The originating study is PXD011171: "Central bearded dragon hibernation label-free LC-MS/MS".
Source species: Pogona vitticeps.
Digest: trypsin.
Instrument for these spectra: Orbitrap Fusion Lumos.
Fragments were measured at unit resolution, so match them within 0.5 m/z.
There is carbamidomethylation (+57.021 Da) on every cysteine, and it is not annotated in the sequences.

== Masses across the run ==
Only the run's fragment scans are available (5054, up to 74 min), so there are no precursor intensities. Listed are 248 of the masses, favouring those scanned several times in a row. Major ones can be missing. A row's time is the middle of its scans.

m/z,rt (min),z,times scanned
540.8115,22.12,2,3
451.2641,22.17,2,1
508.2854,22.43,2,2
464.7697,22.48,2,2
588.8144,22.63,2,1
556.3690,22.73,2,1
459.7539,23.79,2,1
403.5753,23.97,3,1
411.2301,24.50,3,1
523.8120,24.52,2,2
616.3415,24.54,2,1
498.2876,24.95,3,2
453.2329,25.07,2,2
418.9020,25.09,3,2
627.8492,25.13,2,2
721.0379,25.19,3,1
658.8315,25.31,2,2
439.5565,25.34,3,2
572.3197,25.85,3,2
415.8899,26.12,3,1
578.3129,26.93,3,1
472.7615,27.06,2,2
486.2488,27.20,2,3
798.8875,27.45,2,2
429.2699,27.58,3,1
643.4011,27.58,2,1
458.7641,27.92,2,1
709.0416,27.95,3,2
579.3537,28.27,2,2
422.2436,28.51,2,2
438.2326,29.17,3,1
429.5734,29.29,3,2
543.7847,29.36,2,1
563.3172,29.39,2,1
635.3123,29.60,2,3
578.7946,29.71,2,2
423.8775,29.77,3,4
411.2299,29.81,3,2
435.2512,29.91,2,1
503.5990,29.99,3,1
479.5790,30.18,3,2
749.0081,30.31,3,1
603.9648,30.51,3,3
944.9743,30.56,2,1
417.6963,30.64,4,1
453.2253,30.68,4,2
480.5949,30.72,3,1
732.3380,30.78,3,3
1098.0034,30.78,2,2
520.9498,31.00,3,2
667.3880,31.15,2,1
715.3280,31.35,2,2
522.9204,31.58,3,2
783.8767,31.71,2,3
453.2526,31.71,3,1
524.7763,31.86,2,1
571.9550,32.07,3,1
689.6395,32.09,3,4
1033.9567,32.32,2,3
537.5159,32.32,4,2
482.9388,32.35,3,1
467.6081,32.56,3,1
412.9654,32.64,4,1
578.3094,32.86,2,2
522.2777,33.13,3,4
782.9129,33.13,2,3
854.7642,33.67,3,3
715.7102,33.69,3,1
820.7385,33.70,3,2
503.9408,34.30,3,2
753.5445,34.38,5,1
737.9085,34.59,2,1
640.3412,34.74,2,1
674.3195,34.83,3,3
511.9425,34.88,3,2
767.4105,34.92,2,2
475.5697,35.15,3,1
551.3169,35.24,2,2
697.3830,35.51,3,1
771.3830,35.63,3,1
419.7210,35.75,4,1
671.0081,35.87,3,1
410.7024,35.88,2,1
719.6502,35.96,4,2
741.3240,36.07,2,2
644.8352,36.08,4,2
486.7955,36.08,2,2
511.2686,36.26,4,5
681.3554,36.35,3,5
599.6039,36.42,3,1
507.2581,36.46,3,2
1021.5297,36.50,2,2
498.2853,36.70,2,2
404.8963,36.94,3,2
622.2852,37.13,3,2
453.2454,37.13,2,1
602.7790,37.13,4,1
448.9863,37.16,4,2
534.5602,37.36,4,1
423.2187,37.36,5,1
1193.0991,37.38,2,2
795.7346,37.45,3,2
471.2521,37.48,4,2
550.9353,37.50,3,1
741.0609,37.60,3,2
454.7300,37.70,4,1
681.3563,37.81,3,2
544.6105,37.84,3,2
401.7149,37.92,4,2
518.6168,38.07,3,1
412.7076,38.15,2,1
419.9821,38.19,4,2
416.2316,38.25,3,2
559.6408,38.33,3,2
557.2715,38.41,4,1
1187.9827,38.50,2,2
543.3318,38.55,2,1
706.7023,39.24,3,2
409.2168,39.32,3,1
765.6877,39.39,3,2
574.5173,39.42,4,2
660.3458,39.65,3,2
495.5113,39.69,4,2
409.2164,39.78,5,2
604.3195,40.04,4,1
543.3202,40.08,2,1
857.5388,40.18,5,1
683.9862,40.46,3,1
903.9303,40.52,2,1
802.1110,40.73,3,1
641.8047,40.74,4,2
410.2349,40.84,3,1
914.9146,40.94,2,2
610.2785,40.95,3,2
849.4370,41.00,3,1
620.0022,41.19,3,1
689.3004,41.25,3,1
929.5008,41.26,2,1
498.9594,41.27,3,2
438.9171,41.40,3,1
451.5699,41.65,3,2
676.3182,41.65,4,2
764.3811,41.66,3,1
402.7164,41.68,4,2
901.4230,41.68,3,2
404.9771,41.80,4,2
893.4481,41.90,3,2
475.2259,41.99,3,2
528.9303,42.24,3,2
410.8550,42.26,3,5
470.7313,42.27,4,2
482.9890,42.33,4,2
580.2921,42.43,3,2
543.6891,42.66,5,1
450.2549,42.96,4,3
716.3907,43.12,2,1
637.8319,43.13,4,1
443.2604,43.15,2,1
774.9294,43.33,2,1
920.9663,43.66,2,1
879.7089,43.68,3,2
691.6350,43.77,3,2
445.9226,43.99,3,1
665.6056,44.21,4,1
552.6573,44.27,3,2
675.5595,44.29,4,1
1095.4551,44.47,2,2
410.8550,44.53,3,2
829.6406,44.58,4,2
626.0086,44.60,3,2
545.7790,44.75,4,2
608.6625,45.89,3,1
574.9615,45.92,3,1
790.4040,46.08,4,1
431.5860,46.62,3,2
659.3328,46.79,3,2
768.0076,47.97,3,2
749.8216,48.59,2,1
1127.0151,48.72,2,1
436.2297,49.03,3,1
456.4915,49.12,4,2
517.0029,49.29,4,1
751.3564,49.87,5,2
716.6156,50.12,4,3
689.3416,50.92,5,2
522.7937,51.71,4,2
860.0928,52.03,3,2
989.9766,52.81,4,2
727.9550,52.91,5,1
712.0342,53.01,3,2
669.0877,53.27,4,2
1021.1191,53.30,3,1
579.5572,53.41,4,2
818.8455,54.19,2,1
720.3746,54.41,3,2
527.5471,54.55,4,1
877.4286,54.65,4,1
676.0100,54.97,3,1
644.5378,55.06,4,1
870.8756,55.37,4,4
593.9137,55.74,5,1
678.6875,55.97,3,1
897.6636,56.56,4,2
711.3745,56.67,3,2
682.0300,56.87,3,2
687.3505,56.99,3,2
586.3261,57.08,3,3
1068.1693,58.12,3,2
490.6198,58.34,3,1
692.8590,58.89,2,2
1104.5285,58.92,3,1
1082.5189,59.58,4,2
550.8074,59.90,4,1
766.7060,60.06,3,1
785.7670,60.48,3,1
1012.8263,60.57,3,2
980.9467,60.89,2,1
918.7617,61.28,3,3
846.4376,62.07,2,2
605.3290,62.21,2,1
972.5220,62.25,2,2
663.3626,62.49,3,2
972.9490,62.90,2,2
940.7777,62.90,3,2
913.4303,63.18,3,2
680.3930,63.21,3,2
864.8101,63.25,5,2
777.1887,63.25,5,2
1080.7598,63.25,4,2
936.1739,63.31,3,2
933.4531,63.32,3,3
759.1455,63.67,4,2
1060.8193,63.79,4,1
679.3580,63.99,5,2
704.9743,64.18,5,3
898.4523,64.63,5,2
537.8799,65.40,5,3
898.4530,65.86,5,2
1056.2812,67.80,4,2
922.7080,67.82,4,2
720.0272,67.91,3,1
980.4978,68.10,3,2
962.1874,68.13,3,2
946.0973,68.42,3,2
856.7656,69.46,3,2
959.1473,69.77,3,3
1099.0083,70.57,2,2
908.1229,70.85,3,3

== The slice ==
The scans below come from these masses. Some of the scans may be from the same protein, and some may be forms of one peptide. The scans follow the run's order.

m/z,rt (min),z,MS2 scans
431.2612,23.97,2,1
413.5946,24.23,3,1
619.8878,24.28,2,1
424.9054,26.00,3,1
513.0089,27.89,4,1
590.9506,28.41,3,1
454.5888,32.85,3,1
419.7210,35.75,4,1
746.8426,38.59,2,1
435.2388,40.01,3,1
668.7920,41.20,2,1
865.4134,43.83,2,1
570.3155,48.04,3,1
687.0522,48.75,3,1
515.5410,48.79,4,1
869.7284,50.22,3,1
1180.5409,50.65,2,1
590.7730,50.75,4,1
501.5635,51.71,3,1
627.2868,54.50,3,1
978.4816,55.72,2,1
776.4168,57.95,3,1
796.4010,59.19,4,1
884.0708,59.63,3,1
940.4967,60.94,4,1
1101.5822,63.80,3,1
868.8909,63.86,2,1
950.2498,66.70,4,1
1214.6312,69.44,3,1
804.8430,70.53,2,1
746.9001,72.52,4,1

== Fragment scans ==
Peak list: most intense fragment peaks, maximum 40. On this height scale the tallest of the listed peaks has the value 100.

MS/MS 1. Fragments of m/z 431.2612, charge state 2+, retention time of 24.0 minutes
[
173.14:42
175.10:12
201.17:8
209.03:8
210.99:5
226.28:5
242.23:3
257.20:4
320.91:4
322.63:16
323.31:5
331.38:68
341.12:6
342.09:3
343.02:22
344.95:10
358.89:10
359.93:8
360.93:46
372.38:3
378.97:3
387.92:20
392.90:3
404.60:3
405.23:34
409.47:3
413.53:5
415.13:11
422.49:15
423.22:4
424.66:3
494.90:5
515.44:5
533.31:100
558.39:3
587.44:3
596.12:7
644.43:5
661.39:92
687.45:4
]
Identified fragments:
ion	m/z
y1 +R	175.10
y3 +TE	405.23
y4 +K	533.31
y5 +K	661.39
y5++	331.38
y6++ +L	387.92
b2 +SL	201.17
b5 +KKT	558.39
b6 +E	687.45
y5-NH3	644.43
a2	173.14
p-H2O++	422.49
Proposed peptide: SLKKTER - 0.95
Source protein: UBX domain-containing protein 2B (UBXN2B, A0A6J0V2K4)

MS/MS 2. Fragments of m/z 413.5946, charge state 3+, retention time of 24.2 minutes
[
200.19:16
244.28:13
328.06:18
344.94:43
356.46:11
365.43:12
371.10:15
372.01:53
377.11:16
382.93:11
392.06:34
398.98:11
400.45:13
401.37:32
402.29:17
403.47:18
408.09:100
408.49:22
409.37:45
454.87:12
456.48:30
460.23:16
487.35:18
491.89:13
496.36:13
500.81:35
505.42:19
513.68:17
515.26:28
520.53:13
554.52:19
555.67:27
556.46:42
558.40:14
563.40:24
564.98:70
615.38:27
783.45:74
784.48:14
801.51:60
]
Identified fragments:
ion	m/z
y4	487.35
y4++	244.28
y5 +A	558.40
y6 +G	615.38
y8 +PA	783.45
y8++	392.06
y9++ +K	456.48
y10++ +K	520.53
y11+++ +A	371.10
b2 +KA	200.19
b8++	377.11
y8 M+1	784.48
Proposed peptide: KAKKPAGASKPR - 0.99
Source protein: Histone H1-like (LOC110081856, A0A6J0U403)

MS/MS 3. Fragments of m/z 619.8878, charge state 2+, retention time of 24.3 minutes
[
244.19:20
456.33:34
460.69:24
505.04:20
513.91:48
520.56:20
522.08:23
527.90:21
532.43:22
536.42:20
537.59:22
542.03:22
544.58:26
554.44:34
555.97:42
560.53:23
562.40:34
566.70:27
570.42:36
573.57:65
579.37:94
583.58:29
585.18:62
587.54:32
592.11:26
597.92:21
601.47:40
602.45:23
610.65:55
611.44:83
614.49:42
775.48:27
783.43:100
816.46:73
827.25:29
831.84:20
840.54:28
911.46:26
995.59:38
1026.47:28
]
Identified fragments:
ion	m/z
y8	783.43
y9 +K	911.46
y10++ +K	520.56
y11++ +A	555.97
b4	456.33
b5-NH3	536.42
p-H2O++	610.65
Proposed peptide: KAKKPAGASKPR - 0.90
Source protein: Histone H1-like (LOC110081856, A0A6J0U403)

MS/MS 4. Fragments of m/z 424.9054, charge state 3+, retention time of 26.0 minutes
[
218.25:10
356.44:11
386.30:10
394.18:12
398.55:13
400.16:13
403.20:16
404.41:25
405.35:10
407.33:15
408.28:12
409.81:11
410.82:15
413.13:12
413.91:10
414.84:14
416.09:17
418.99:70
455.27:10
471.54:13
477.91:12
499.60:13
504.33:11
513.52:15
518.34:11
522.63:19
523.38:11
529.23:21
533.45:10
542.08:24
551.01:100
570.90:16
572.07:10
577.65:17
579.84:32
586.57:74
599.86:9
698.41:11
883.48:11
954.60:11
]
Identified fragments:
ion	m/z
y2 +AK	218.25
y4 +GK	403.20
y5 +D	518.34
y9++	522.63
y10++ +G	551.01
y11++ +A	586.57
b4	386.30
b9-H2O++	455.27
p-H2O+++	418.99
Proposed peptide: TAGRLQQDGKAK - 0.99
Source protein: DNA mismatch repair protein (MSH6, A0A6J0TQ56)

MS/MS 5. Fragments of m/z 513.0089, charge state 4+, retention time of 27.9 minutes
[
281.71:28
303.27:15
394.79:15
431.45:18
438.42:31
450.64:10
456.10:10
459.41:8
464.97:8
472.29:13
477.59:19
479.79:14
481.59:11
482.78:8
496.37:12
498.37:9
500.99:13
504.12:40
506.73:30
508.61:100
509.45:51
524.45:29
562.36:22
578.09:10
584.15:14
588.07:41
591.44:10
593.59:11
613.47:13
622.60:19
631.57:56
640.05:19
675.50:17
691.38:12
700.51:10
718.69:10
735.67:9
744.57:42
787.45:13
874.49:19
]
Identified fragments: nothing assigned
Proposed peptide: none found

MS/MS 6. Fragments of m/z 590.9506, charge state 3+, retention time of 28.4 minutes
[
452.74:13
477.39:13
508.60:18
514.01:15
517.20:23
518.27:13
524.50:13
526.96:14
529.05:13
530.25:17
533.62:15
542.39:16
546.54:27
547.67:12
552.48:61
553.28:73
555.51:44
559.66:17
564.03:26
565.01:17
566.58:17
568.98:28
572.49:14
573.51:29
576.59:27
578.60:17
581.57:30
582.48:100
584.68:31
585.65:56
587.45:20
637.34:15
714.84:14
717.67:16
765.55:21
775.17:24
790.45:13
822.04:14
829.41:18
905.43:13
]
Identified fragments:
ion	m/z
y6	790.45
y7++ +N	452.74
y8++ +E	517.20
b5	637.34
Proposed peptide: TRHLETENDEENRK - 0.90
Source protein: Palmdelphin (PALMD, A0A6J0SIZ0)

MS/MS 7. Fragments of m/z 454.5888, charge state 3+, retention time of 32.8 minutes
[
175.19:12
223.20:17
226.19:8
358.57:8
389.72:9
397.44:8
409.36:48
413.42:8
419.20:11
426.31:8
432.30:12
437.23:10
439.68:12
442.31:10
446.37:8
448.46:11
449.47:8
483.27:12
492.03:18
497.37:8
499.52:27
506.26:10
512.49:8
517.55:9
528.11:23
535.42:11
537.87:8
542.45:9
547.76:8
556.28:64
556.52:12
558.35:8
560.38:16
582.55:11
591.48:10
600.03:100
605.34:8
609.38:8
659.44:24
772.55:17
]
Identified fragments:
ion	m/z
y1 +R	175.19
y3 +KE	432.30
y4 +K	560.38
y5 +V	659.44
y6 +I	772.55
y8++ +PQ	499.52
y9++ +G	528.11
y10++ +G	556.28
y11++ +S	600.03
a2	223.20
Proposed peptide: YSGGPQIVKKER - 0.99
Source protein: Serine/threonine protein phosphatase 2A regulatory subunit (PPP2R5D, A0ABM5FHZ4)

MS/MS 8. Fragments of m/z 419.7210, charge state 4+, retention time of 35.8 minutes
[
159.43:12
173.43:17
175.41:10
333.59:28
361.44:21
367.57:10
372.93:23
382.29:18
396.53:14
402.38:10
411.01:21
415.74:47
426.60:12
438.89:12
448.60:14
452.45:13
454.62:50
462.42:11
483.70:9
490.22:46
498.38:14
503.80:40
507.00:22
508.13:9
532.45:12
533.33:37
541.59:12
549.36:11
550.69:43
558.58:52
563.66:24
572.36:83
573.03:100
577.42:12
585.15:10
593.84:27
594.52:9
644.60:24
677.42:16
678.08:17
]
Identified fragments:
ion	m/z
y1 +R	175.41
y5	533.33
y9++	507.00
y10++ +S	550.69
y11++ +S	593.84
y11+++	396.53
b3 +RFG	361.44
b4 +E	490.22
b5 +S	577.42
b8++ +SSR	454.62
b9++ +V	503.80
b10++ +H	572.36
y4-H2O	402.38
Proposed peptide: RFGESSSRVHLSSAR - 0.99
Source protein: Neurofilament light polypeptide (NEFL, A0ABM5EP57)

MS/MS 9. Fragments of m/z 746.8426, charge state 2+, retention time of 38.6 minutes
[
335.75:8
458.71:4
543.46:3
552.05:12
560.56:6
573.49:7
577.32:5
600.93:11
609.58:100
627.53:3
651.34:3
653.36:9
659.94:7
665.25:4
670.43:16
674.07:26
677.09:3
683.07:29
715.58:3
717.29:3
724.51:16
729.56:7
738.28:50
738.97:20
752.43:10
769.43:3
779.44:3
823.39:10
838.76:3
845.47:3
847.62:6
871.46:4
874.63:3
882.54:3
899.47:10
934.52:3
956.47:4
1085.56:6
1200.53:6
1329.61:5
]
Identified fragments:
ion	m/z
y5	577.32
y6 +F	724.51
y7 +V	823.39
b5	670.43
b6 +V	769.43
b9++ +FGE	552.05
b10++ +D	609.58
b11++ +E	674.07
b5-NH3	653.36
b6-NH3	752.43
b7-NH3	899.47
b8-NH3	956.47
b9-NH3	1085.56
b10-NH3	1200.53
b11-NH3	1329.61
p-H2O++	738.28
Proposed peptide: RRQNDVFGEDEQ - 0.99
Source protein: Rab GDP dissociation inhibitor (GDI1, A0A6J0TM46)

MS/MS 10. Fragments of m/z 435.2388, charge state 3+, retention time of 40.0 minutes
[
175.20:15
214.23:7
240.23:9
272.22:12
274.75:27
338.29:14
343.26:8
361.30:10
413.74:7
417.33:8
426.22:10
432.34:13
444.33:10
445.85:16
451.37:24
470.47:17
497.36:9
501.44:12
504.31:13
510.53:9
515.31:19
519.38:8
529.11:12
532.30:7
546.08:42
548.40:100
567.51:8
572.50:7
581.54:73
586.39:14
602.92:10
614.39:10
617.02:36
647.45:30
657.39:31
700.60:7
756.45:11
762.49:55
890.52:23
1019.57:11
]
Identified fragments:
ion	m/z
y1 +R	175.20
y2 +Y	338.29
y3 +L	451.37
y4 +P	548.40
y4++	274.75
y5 +V	647.45
y6 +D	762.49
y7 +K	890.52
y7++	445.85
y8 +E	1019.57
y8++	510.53
y9++ +A	546.08
y10++ +A	581.54
y11++ +A	617.02
b3 +AAA	214.23
b7	657.39
b8 +V	756.45
y8-H2O++	501.44
y10-H2O++	572.50
Proposed peptide: AAAAEKDVPLYR - 0.99
Source protein: Alpha-enolase (ENO2, A0A6J0UNW7)

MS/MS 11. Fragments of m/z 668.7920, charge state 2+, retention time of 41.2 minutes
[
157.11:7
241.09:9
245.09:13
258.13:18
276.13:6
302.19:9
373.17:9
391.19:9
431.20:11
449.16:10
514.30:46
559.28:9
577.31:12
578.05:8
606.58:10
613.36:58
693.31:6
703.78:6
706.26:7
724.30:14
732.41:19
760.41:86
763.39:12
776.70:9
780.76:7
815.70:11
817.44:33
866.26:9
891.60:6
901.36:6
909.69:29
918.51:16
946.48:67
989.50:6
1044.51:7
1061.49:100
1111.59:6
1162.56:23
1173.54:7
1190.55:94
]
Compared with scan 9, the neutral mass is about 156.10 Da lighter. Recurring here: scan 9's y5 and y6. Moved by the same mass: scan 9's b5 to 514.30 (b4 here), b6 to 613.36 (b5 here).
Identified fragments:
ion	m/z
y2 +EQ	276.13
y3 +D	391.19
y5 +GE	577.31
y6 +F	724.30
b4	514.30
b5 +V	613.36
b6 +F	760.41
b7 +G	817.44
b8 +E	946.48
b9 +D	1061.49
b10 +E	1190.55
y2-H2O	258.13
y3-H2O	373.17
y5-H2O	559.28
y6-H2O	706.26
b9-NH3	1044.51
b10-NH3	1173.54
a6	732.41
a8	918.51
a10 or y10-H2O	1162.56
Proposed peptide: RQNDVFGEDEQ - 0.99
Source protein: Rab GDP dissociation inhibitor (GDI1, A0A6J0TM46)

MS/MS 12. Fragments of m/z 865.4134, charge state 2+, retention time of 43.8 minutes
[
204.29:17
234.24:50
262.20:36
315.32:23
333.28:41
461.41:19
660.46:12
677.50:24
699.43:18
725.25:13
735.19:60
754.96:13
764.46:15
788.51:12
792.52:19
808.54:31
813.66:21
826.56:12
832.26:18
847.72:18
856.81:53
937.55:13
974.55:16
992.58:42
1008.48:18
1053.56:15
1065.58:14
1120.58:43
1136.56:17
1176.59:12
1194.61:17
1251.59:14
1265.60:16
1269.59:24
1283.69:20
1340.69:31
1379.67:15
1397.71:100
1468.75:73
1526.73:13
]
Identified fragments:
ion	m/z
y2 +GK	204.29
y4 +KE	461.41
y6 +SE	677.50
y8 +EW	992.58
y9 +K	1120.58
y10 +Y	1283.69
y11 +G	1340.69
y12 +G	1397.71
y13 +A	1468.75
y13++	735.19
y14++ +F	808.54
b2 +NF	262.20
b9	1053.56
b11 +SE	1269.59
b13 +KE	1526.73
b14++ +G	792.52
y6-NH3	660.46
y8-H2O	974.55
y10-H2O	1265.60
b11-H2O	1251.59
b12-H2O	1379.67
a2	234.24
y3-H2O or b3-H2O	315.32
y3 or b3	333.28
y12++ or b12++	699.43
p-H2O++	856.81
Proposed peptide: NFAGGYKEWSEKEGK - 0.99
Source protein: Thiosulfate:glutathione sulfurtransferase (TSTD1, A0ABM5F3E9)

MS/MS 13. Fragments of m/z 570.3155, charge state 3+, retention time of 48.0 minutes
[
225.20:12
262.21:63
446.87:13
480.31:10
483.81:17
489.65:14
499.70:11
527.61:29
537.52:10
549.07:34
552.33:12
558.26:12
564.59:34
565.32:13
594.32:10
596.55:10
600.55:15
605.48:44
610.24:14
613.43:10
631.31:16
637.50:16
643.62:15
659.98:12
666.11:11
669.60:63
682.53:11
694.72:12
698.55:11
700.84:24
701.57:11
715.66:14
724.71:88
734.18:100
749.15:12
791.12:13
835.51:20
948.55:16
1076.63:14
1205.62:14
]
Identified fragments:
ion	m/z
y2 +SR	262.21
y9++	549.07
y10++ +I	605.48
y11++ +K	669.60
y11+++	446.87
y12++ +E	734.18
y13+++ +I	527.61
b5	613.43
b10++	610.24
b12++ +LD	724.71
b2-H2O	225.20
y8++ or b8-H2O++	480.31
b8++ or y12+++	489.65
p-H2O+++	564.59
Proposed peptide: [+42.0106]-SIEKIHAREILDSR - 0.99
Source protein: Alpha-enolase (ENO2, A0A6J0UNW7)

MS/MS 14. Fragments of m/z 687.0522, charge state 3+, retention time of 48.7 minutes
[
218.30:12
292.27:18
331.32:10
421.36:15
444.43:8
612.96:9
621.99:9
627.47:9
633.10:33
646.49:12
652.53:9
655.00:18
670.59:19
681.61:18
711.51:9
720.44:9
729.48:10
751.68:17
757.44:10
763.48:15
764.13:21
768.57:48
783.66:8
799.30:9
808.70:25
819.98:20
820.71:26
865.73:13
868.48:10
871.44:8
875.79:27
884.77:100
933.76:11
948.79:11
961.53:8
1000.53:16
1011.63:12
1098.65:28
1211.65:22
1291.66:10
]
Identified fragments:
ion	m/z
y2 +AK	218.30
y3 +I	331.32
y4 +I	444.43
y7 +PNI	768.57
y9 +QD	1011.63
y10 +S	1098.65
y11 +L	1211.65
y12++ +K	670.59
y14++ +GE	763.48
y15++ +L	819.98
y16++ +E	884.77
y17++ +K	948.79
y17+++	633.10
b2 +YK	292.27
b3 +E	421.36
b6 +LGE	720.44
b8 +KL	961.53
b11 +SQD	1291.66
b11++	646.49
b14++ +PNI	808.70
y16-H2O++	875.79
Proposed peptide: YKELGEKLSQDPNIIIAK - 0.99
Source protein: Protein disulfide-isomerase (PDIA3, A0A6J0TDZ9)

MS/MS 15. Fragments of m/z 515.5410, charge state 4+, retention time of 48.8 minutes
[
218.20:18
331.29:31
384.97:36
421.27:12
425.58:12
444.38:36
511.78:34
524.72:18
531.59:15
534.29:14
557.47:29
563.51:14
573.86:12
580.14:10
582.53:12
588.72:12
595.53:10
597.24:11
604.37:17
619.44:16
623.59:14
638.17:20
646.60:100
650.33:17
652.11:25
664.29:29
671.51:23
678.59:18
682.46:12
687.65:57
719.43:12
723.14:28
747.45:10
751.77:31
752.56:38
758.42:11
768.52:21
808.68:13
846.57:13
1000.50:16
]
The same neutral mass as scan 14, at another charge and at about the same time. Shared peaks include that scan's b3, b11++, b14++, y2, y3, y4 and y7.
Identified fragments:
ion	m/z
y2 +AK	218.20
y3 +I	331.29
y4 +I	444.38
y5 +I	557.47
y6 +N	671.51
y7 +P	768.52
y7++	384.97
b3 +YKE	421.27
b4 +L	534.29
b9++	524.72
b11++ +QD	646.60
b13++ +PN	751.77
b14++ +I	808.68
Proposed peptide: YKELGEKLSQDPNIIIAK - 0.99
Source protein: Protein disulfide-isomerase (PDIA3, A0A6J0TDZ9)

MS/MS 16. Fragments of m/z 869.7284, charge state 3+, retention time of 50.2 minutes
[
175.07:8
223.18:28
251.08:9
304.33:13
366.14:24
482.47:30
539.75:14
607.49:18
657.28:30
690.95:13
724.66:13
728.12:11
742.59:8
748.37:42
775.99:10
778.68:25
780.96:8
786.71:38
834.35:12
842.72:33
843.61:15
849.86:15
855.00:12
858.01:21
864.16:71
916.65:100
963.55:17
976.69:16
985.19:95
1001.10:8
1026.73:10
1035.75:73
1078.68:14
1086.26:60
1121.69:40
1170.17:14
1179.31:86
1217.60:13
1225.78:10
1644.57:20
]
Identified fragments:
ion	m/z
y1 +R	175.07
y4 +IYR	607.49
y4++	304.33
y7 +IKD	963.55
y7++	482.47
y8 +D	1078.68
y8++	539.75
y11++ +TCD	728.12
y12++ +T	778.68
y13++ +E	842.72
y14++ +F	916.65
y15++ +H	985.19
y15+++	657.28
y16++ +T	1035.75
y16+++	690.95
y17++ +T	1086.26
y17+++	724.66
y18++ +A	1121.69
y19++ +D	1179.31
y19+++	786.71
b2 +SY	251.08
b3 +D	366.14
b14	1644.57
b17++ +IKD	1001.10
y16-H2O++	1026.73
y19-H2O++	1170.17
a2	223.18
y18+++ or a7	748.37
Proposed peptide: SYDATTHFETTCDDIKDIYRR - 0.99
Source protein: Rab GDP dissociation inhibitor (GDI1, A0A6J0TM46)

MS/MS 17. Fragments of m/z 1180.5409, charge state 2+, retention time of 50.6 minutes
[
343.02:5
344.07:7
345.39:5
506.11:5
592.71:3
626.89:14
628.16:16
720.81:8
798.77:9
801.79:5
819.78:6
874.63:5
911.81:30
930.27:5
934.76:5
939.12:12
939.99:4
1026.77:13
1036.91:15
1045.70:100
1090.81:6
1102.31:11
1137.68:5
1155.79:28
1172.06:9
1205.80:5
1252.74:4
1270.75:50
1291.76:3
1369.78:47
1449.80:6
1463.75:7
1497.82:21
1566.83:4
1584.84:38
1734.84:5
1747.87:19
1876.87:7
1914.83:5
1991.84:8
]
Identified fragments:
ion	m/z
y6	798.77
y7 +L	911.81
y8 +D	1026.77
y9 +E	1155.79
y10 +D	1270.75
y11 +V	1369.78
y12 +K	1497.82
y13 +S	1584.84
y14 +Y	1747.87
y14++	874.63
y15 +E	1876.87
y15++	939.12
y16 +D	1991.84
b10	1090.81
b11 +D	1205.80
b13 +ED	1449.80
b16 +LGD	1734.84
y9-H2O	1137.68
y10-H2O	1252.74
y10-H2O++	626.89
y13-H2O	1566.83
y15-H2O++	930.27
Proposed peptide: SAIPDEYSKVDEDLGDYCKR - 0.99
Source protein: 2',3'-cyclic-nucleotide 3'-phosphodiesterase (CNP, A0A6J0V362)

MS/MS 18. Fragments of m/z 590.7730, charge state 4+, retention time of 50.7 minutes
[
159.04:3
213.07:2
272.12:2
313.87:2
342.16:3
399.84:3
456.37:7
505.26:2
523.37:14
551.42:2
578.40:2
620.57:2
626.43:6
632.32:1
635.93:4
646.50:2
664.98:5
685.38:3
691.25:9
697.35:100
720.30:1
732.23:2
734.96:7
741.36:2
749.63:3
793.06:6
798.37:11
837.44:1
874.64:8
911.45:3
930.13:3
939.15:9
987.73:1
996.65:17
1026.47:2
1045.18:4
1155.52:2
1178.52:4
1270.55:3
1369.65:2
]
The same neutral mass as scan 17, in a different charge state and at about the same time. Recurring here: scan 17's y6, y7, y8, y9, y10, y11, y14++ and y15++.
Identified fragments:
ion	m/z
y4++	313.87
y5 +D	741.36
y6 +G	798.37
y6++	399.84
y7 +L	911.45
y8 +D	1026.47
y9 +E	1155.52
y10 +D	1270.55
y10++	635.93
y11 +V	1369.65
y11++	685.38
y12++ +K	749.63
y13++ +S	793.06
y14++ +Y	874.64
y15++ +E	939.15
y16++ +D	996.65
y16+++	664.98
y17++ +P	1045.18
y17+++	697.35
y18+++ +I	734.96
b2 +SA	159.04
b3 +I	272.12
y15-H2O++	930.13
y17-H2O+++	691.25
y13-NH3+++ or y13-H2O+++	523.37
Proposed peptide: SAIPDEYSKVDEDLGDYCKR - 0.99
Source protein: 2',3'-cyclic-nucleotide 3'-phosphodiesterase (CNP, A0A6J0V362)

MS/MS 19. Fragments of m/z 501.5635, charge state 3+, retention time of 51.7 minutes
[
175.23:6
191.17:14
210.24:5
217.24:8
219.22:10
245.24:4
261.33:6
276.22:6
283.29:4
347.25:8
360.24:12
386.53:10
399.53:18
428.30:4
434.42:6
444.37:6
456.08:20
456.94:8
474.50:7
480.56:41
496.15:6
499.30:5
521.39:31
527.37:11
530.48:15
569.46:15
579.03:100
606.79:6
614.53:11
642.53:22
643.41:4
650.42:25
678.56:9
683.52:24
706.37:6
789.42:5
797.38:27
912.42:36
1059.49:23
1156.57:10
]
Identified fragments:
ion	m/z
y1 +R	175.23
y3 +MK	434.42
y4 +S	521.39
y4++	261.33
y5 +E	650.42
y6 +F	797.38
y6++	399.53
y7 +D	912.42
y8 +F	1059.49
y8++	530.48
y9 +P	1156.57
y9++	579.03
y9+++	386.53
y10++ +A	614.53
y12++ +AG	678.56
b2 +M[+15.9949]A	219.22
b3 +G	276.22
b4 +A	347.25
b5 +P	444.37
b7 +FD	706.37
a2	191.17
Proposed peptide: M[+15.9949]AGAPFDFESMKR - 0.99
Source protein: Rab GDP dissociation inhibitor (GDI1, A0A6J0TM46)

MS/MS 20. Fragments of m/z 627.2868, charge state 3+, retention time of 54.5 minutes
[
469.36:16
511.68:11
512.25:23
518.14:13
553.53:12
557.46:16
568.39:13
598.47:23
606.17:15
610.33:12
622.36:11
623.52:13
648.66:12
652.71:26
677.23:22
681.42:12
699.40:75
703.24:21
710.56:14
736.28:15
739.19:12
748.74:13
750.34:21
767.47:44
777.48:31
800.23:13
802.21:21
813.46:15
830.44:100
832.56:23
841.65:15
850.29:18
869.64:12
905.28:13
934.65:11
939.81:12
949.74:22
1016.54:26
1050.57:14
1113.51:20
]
Identified fragments:
ion	m/z
y3 +YMR	469.36
y4 +E	598.47
y5 +T	699.40
y6 +M	830.44
y7 +W	1016.54
y8 +P	1113.51
y8++	557.46
y15++	905.28
b8	767.47
b10 +PW	1050.57
y5-H2O	681.42
y6-NH3	813.46
Proposed peptide: AKPSGPDNPWMTEYMR - 0.99
Source protein: Centriole, cilia and spindle-associated protein (CCSAP, A0A6J0T0T2)

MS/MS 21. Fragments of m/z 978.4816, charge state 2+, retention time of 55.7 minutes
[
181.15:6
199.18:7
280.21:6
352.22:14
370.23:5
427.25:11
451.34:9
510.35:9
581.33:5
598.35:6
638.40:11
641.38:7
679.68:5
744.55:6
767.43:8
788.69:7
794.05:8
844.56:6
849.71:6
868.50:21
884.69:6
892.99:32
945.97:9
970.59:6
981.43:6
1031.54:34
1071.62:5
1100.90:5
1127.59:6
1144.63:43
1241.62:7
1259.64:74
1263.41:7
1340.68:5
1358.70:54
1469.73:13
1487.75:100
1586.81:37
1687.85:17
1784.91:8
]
Identified fragments:
ion	m/z
y4	510.35
y5 +K	638.40
y6 +E	767.43
y7 +T	868.50
y8 +Y	1031.54
y9 +L	1144.63
y10 +D	1259.64
y11 +V	1358.70
y12 +E	1487.75
y12++	744.55
y13 +V	1586.81
y13++	794.05
y14 +T	1687.85
y14++	844.56
y15 +P	1784.91
y15++	892.99
b4	370.23
b6 +VE	598.35
y9-NH3	1127.59
y10-H2O	1241.62
y11-H2O	1340.68
y12-H2O	1469.73
b4-H2O	352.22
b5-H2O	451.34
b6-NH3	581.33
b10-NH3	1071.62
Proposed peptide: GNPTVEVDLYTEKGMFR - 0.99
Source protein: Alpha-enolase (ENO2, A0A6J0UNW7)

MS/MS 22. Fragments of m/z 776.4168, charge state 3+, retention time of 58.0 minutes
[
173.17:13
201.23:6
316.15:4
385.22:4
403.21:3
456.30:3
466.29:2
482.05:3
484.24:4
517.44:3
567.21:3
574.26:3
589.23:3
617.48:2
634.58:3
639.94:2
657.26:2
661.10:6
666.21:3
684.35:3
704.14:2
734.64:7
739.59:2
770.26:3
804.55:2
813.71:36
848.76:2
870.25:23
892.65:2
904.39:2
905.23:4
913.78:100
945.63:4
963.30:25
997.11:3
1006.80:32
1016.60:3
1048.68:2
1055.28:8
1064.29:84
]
Identified fragments:
ion	m/z
y10++	517.44
y12++ +SL	617.48
y13++ +S	661.10
y14++ +F	734.64
y16++ +AS	813.71
y17++ +I	870.25
y18++ +S	913.78
y19++ +V	963.30
y20++ +S	1006.80
y21++ +D	1064.29
b2 +SL	201.23
b3 +D	316.15
b4 +S	403.21
b6 +VS	589.23
y9-NH3	945.63
y10-NH3	1016.60
y21-H2O++	1055.28
b4-H2O	385.22
b7-H2O	684.35
a2	173.17
Proposed peptide: SLDSVSIASFSSLAPSPGPPVRR - 0.99
Source protein: Rab GTPase-binding effector protein 2 (RABEP2, A0A6J0TLZ7)

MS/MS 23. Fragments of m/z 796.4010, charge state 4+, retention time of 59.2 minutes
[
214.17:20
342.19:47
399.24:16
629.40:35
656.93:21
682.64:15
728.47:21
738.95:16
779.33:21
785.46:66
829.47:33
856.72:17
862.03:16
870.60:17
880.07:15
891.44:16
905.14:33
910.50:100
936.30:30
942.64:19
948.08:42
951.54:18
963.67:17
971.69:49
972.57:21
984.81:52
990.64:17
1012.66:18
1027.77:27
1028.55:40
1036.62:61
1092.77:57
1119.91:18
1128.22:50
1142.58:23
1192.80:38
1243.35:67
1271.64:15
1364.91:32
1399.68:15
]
Identified fragments:
ion	m/z
y3 +SHR	399.24
y5 +MV	629.40
y6 +V	728.47
y7 +G	785.46
y9 +GW	1028.55
y10 +N	1142.58
y11 +E	1271.64
y12 +Q	1399.68
y15++ +KLA	856.72
y16++ +C	936.30
y19++ +IQA	1092.77
y20++ +A	1128.22
y21++ +E	1192.80
y22++ +T	1243.35
y22+++	829.47
y24+++ +SV	891.44
y25++ +G	1364.91
y27+++ +QI	990.64
b2 +VN	214.17
b3 +Q	342.19
y25+++ or b9-H2O	910.50
y8 or y17++	971.69
Proposed peptide: VNQIGSVTEAIQACKLAQENGWGVMVSHR - 0.99
Source protein: Alpha-enolase (ENO2, A0A6J0UNW7)

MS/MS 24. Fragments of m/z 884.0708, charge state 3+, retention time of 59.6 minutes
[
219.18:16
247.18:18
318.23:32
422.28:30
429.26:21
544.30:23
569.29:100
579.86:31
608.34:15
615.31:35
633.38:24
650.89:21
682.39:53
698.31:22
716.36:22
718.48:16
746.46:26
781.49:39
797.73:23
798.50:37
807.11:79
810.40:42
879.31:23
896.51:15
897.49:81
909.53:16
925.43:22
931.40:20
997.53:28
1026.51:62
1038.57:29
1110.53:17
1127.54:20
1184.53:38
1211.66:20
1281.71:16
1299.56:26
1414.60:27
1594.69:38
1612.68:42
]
Identified fragments:
ion	m/z
y3 +CSR	422.28
y4 +F	569.29
y5 +I	682.39
y6 +Q	810.40
y7 +S	897.49
y8 +E	1026.51
y9 +T	1127.54
y10 +G	1184.53
y11 +D	1299.56
y12 +D	1414.60
y14 +PT	1612.68
y14++	807.11
b2 +FV	247.18
b3 +A	318.23
b6 +ISD	633.38
b7 +I	746.46
b8 +Y	909.53
b9 +E	1038.57
b6-H2O	615.31
a2	219.18
a7	718.48
y19++ or y9-NH3	1110.53
Proposed peptide: FVAISDIYEPTDDGTESQIFCSR - 0.99
Source protein: Rab GDP dissociation inhibitor (GDI1, A0A6J0TM46)

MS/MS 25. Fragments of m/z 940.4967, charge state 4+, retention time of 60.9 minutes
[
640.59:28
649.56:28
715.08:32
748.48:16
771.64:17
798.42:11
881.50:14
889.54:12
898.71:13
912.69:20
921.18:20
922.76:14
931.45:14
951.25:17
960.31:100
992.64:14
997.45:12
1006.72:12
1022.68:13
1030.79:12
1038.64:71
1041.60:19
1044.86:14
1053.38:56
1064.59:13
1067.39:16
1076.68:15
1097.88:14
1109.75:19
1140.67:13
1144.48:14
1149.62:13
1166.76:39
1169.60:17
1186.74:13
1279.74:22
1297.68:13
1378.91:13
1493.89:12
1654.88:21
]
Identified fragments:
ion	m/z
y10	1038.64
y11 +Q	1166.76
y13 +VL	1378.91
y14 +D	1493.89
y18++	960.31
y19++ +W	1053.38
y20++ +L	1109.75
b8	798.42
b10 +NE	1041.60
b11 +Q	1169.60
b12 +Q	1297.68
b12++	649.56
b13++ +M	715.08
b15 +LL	1654.88
b16++ +W	921.18
y11-NH3	1149.62
y18-H2O++	951.25
b14++ or y7	771.64
y12 or b12-H2O	1279.74
Proposed peptide: TAGARVELNEQQMLLWPNDVDVLQPAVNLPKGSR - 0.90
Source protein: 2',3'-cyclic-nucleotide 3'-phosphodiesterase (CNP, A0A6J0V362)

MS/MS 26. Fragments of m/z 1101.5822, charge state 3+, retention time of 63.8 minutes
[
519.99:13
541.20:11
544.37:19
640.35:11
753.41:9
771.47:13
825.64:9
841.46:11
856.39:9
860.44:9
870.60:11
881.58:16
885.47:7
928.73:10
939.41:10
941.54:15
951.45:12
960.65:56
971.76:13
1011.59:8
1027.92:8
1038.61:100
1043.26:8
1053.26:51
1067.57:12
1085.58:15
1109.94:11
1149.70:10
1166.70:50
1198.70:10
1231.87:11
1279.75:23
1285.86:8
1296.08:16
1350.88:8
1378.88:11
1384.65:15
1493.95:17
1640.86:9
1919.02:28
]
Against scan 25, this peptide measures about 456.23 Da lighter. Shared peaks include that scan's y10, y11, y13, y14, y19++ and y20++. Shifted by that mass: scan 25's b12 to 841.46 (b7 here), b15 to 1198.70 (b10 here).
Identified fragments:
ion	m/z
y5	544.37
y7 +NL	771.47
y8 +V	870.60
y9 +A	941.54
y10 +P	1038.61
y10++	519.99
y11 +Q	1166.70
y12 +L	1279.75
y13 +V	1378.88
y14 +D	1493.95
y18	1919.02
y19++ +W	1053.26
y20++ +L	1109.94
y22++ +ML	1231.87
y23++ +Q	1296.08
b7	841.46
b9 +ML	1085.58
b10 +L	1198.70
b11 +W	1384.65
b14++ +PND	856.39
y7-H2O	753.41
y11-NH3	1149.70
y24-H2O++	1350.88
b9-H2O	1067.57
Proposed peptide: VELNEQQMLLWPNDVDVLQPAVNLPKGSR - 0.99
Source protein: 2',3'-cyclic-nucleotide 3'-phosphodiesterase (CNP, A0A6J0V362)

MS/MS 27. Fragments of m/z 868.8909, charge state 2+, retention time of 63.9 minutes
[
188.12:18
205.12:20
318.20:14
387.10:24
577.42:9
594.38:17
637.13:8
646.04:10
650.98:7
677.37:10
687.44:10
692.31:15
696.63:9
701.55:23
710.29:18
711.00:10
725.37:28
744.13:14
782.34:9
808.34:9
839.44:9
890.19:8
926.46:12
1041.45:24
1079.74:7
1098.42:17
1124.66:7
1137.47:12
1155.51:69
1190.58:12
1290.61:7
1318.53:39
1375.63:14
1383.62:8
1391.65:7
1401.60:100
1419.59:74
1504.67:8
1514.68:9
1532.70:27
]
Identified fragments:
ion	m/z
y1 +W	205.12
y2 +I	318.20
b5	594.38
b6 +M	725.37
b7 +G	782.34
b8 +G	839.44
b9 +S	926.46
b10 +D	1041.45
b11 +G	1098.42
b12 +G	1155.51
b13 +Y	1318.53
b14 +T	1419.59
b15 +I	1532.70
y1-NH3	188.12
b5-NH3	577.42
b12-H2O	1137.47
b13-H2O++	650.98
b14-H2O	1401.60
b15-H2O	1514.68
a14	1391.65
a15	1504.67
Proposed peptide: KGNFFMGGSDGGYTIW - 0.99
Source protein: DAZ-associated protein 2 (DAZAP2, A0ABM5FP51)

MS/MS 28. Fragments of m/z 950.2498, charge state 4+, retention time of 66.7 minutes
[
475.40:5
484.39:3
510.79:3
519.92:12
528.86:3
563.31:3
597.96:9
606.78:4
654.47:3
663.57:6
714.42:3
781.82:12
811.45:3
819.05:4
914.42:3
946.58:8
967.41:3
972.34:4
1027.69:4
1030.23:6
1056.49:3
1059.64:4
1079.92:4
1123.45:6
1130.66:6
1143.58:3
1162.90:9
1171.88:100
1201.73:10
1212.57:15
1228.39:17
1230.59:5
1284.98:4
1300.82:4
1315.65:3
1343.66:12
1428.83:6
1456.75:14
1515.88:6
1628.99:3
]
Identified fragments:
ion	m/z
y8	946.58
y9 +I	1059.64
y10 +A	1130.66
y11 +A	1201.73
y12 +V	1300.82
y13 +Q	1428.83
y14 +S	1515.88
y15 +L	1628.99
y22++	1171.88
y22+++	781.82
y23++ +L	1228.39
y24++ +L	1284.98
b7	811.45
b10 +SSA	1056.49
b10++	528.86
b11 +S	1143.58
b12 +S	1230.59
b13 +L	1343.66
b14 +L	1456.75
y22-H2O++	1162.90
b10-H2O++	519.92
b12-H2O	1212.57
a13	1315.65
Proposed peptide: RSYTTTTSSASSLLPSVDSLDLSQVAAISNDLKTIR - 0.99
Source protein: Neurofilament light polypeptide (NEFL, A0ABM5EP57)

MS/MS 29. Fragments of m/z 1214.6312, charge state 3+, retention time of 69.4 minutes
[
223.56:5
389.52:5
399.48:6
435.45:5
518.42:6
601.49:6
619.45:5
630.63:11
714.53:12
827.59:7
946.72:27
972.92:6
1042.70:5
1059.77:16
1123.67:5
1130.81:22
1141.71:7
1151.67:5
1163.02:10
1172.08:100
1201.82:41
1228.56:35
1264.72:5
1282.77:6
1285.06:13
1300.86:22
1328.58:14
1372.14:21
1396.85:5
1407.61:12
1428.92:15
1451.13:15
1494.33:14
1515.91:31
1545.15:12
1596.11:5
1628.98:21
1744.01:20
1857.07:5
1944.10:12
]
Relative to scan 28, this peptide measures about 156.10 Da lighter. Recurring here: scan 28's y9, y10, y11, y13, y14, y15, y23++ and y24++.
Identified fragments:
ion	m/z
y3 +TIR	389.52
y5 +LK	630.63
y8 +SND	946.72
y9 +I	1059.77
y10 +A	1130.81
y11 +A	1201.82
y11++	601.49
y13 +QV	1428.92
y14 +S	1515.91
y15 +L	1628.98
y16 +D	1744.01
y17 +L	1857.07
y18 +S	1944.10
y18++	972.92
y23++	1228.56
y24++ +L	1285.06
y25++ +S	1328.58
y26++ +S	1372.14
y27++ +A	1407.61
y28++ +S	1451.13
y29++ +S	1494.33
y30++ +T	1545.15
y9-NH3	1042.70
b4-H2O	435.45
y22-H2O++ or b23-H2O++	1163.02
y12 or b13	1300.86
Proposed peptide: SYTTTTSSASSLLPSVDSLDLSQVAAISNDLKTIR - 0.99
Source protein: Neurofilament light polypeptide (NEFL, A0ABM5EP57)

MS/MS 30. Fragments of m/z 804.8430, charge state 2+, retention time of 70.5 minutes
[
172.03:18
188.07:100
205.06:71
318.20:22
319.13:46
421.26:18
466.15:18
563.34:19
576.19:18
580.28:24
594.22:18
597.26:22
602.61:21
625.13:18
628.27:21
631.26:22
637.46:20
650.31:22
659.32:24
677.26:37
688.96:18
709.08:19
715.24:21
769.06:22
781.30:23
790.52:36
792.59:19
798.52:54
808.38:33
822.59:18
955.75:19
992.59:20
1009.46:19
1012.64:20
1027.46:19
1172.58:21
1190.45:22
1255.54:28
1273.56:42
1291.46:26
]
Against scan 27, the neutral mass is about 128.10 Da lighter. The peaks in common include scan 27's y1 and y2. Shifted by that mass: scan 27's b5 to 466.15 (b4 here), b6 to 597.26 (b5 here), b12 to 1027.46 (b11 here), b13 to 1190.45 (b12 here), b14 to 1291.46 (b13 here).
Identified fragments:
ion	m/z
y1 +W	205.06
y2 +I	318.20
b2 +GN	172.03
b3 +F	319.13
b4 +F	466.15
b5 +M	597.26
b11	1027.46
b12 +Y	1190.45
b13 +T	1291.46
y1-NH3	188.07
b5-NH3	580.28
b8-NH3	781.30
b11-H2O	1009.46
b13-H2O	1273.56
Proposed peptide: GNFFMGGSDGGYTIW - 0.99
Source protein: DAZ-associated protein 2 (DAZAP2, A0ABM5FP51)

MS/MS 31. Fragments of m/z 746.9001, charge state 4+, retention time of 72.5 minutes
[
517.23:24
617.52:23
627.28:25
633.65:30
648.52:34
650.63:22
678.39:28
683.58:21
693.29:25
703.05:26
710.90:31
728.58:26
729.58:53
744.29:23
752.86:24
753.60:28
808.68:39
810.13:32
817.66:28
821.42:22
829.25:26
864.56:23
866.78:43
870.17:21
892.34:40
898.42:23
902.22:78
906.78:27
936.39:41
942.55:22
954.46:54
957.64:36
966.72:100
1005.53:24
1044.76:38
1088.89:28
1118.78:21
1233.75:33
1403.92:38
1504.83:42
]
Identified fragments:
ion	m/z
y4	517.23
y7 +EFV	892.34
y8 +L	1005.53
y9 +L	1118.78
y10 +D	1233.75
y10++	617.52
y12 +GI	1403.92
y13 +T	1504.83
y13++	752.86
y15++ +VQ	866.78
y16++ +A	902.22
y17++ +E	966.72
y19++ +GV	1044.76
b10	954.46
b13++ +VEA	627.28
b10-H2O	936.39
Proposed peptide: AHVTLGCASGVEAVQTGIDLLEFVKLEK - 0.99
Source protein: 2',3'-cyclic-nucleotide 3'-phosphodiesterase (CNP, A0A6J0V362)

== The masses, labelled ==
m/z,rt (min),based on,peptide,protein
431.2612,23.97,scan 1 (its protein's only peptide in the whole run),SLKKTER,UBXN2B (rests on one peptide)
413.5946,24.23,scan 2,KAKKPAGASKPR,Histone H1-like (A0A6J0U403)
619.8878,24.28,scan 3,KAKKPAGASKPR,Histone H1-like (A0A6J0U403)
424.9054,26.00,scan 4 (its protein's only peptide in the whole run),TAGRLQQDGKAK,MSH6 (rests on one peptide)
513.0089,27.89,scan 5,unknown,-
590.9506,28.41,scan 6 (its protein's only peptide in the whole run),TRHLETENDEENRK,PALMD (rests on one peptide)
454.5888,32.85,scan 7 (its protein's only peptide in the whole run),YSGGPQIVKKER,PPP2R5D (rests on one peptide)
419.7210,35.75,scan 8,RFGESSSRVHLSSAR,NEFL
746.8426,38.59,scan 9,RRQNDVFGEDEQ,GDI1
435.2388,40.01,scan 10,AAAAEKDVPLYR,ENO2
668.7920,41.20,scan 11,RQNDVFGEDEQ,GDI1
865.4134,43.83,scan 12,NFAGGYKEWSEKEGK,TSTD1
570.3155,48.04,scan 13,[+42.0106]-SIEKIHAREILDSR,ENO2
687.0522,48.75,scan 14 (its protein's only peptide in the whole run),YKELGEKLSQDPNIIIAK,PDIA3 (rests on one peptide)
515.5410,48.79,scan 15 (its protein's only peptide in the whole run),YKELGEKLSQDPNIIIAK,PDIA3 (rests on one peptide)
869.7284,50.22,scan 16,SYDATTHFETTCDDIKDIYRR,GDI1
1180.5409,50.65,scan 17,SAIPDEYSKVDEDLGDYCKR,CNP
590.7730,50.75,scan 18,SAIPDEYSKVDEDLGDYCKR,CNP
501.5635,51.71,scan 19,M[+15.9949]AGAPFDFESMKR,GDI1
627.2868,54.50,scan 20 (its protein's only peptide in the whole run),AKPSGPDNPWMTEYMR,CCSAP (rests on one peptide)
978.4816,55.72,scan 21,GNPTVEVDLYTEKGMFR,ENO2
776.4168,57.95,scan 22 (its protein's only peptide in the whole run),SLDSVSIASFSSLAPSPGPPVRR,RABEP2 (rests on one peptide)
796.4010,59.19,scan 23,VNQIGSVTEAIQACKLAQENGWGVMVSHR,ENO2
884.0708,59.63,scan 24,FVAISDIYEPTDDGTESQIFCSR,GDI1
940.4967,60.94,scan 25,TAGARVELNEQQMLLWPNDVDVLQPAVNLPKGSR,CNP
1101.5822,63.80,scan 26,VELNEQQMLLWPNDVDVLQPAVNLPKGSR,CNP
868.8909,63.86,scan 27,KGNFFMGGSDGGYTIW,DAZAP2
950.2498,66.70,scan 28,RSYTTTTSSASSLLPSVDSLDLSQVAAISNDLKTIR,NEFL
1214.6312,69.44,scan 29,SYTTTTSSASSLLPSVDSLDLSQVAAISNDLKTIR,NEFL
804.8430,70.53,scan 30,GNFFMGGSDGGYTIW,DAZAP2
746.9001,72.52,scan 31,AHVTLGCASGVEAVQTGIDLLEFVKLEK,CNP

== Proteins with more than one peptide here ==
- Scans 8, 28 and 29: 3 peptides of Neurofilament light polypeptide (NEFL, A0ABM5EP57). These scans cover residues 16-30 and 61-96 of its 588 residues.
- Scans 9, 11, 16, 19 and 24: 5 peptides of Rab GDP dissociation inhibitor (GDI1, A0A6J0TM46). These scans cover residues 380-447 of its 447 residues.
- Scans 10, 13, 21 and 23: 4 peptides of Alpha-enolase (ENO2, A0A6J0UNW7). These scans cover residues 2-32, 121-132 and 344-372 of its 434 residues.
- Scans 17, 18, 25, 26 and 31: 4 peptides of 2',3'-cyclic-nucleotide 3'-phosphodiesterase (CNP, A0A6J0V362). These scans cover residues 135-154 and 337-398 of its 464 residues.
- Scans 27 and 30: 2 peptides of DAZ-associated protein 2 (DAZAP2, A0ABM5FP51). These scans cover residues 153-168 of its 168 residues.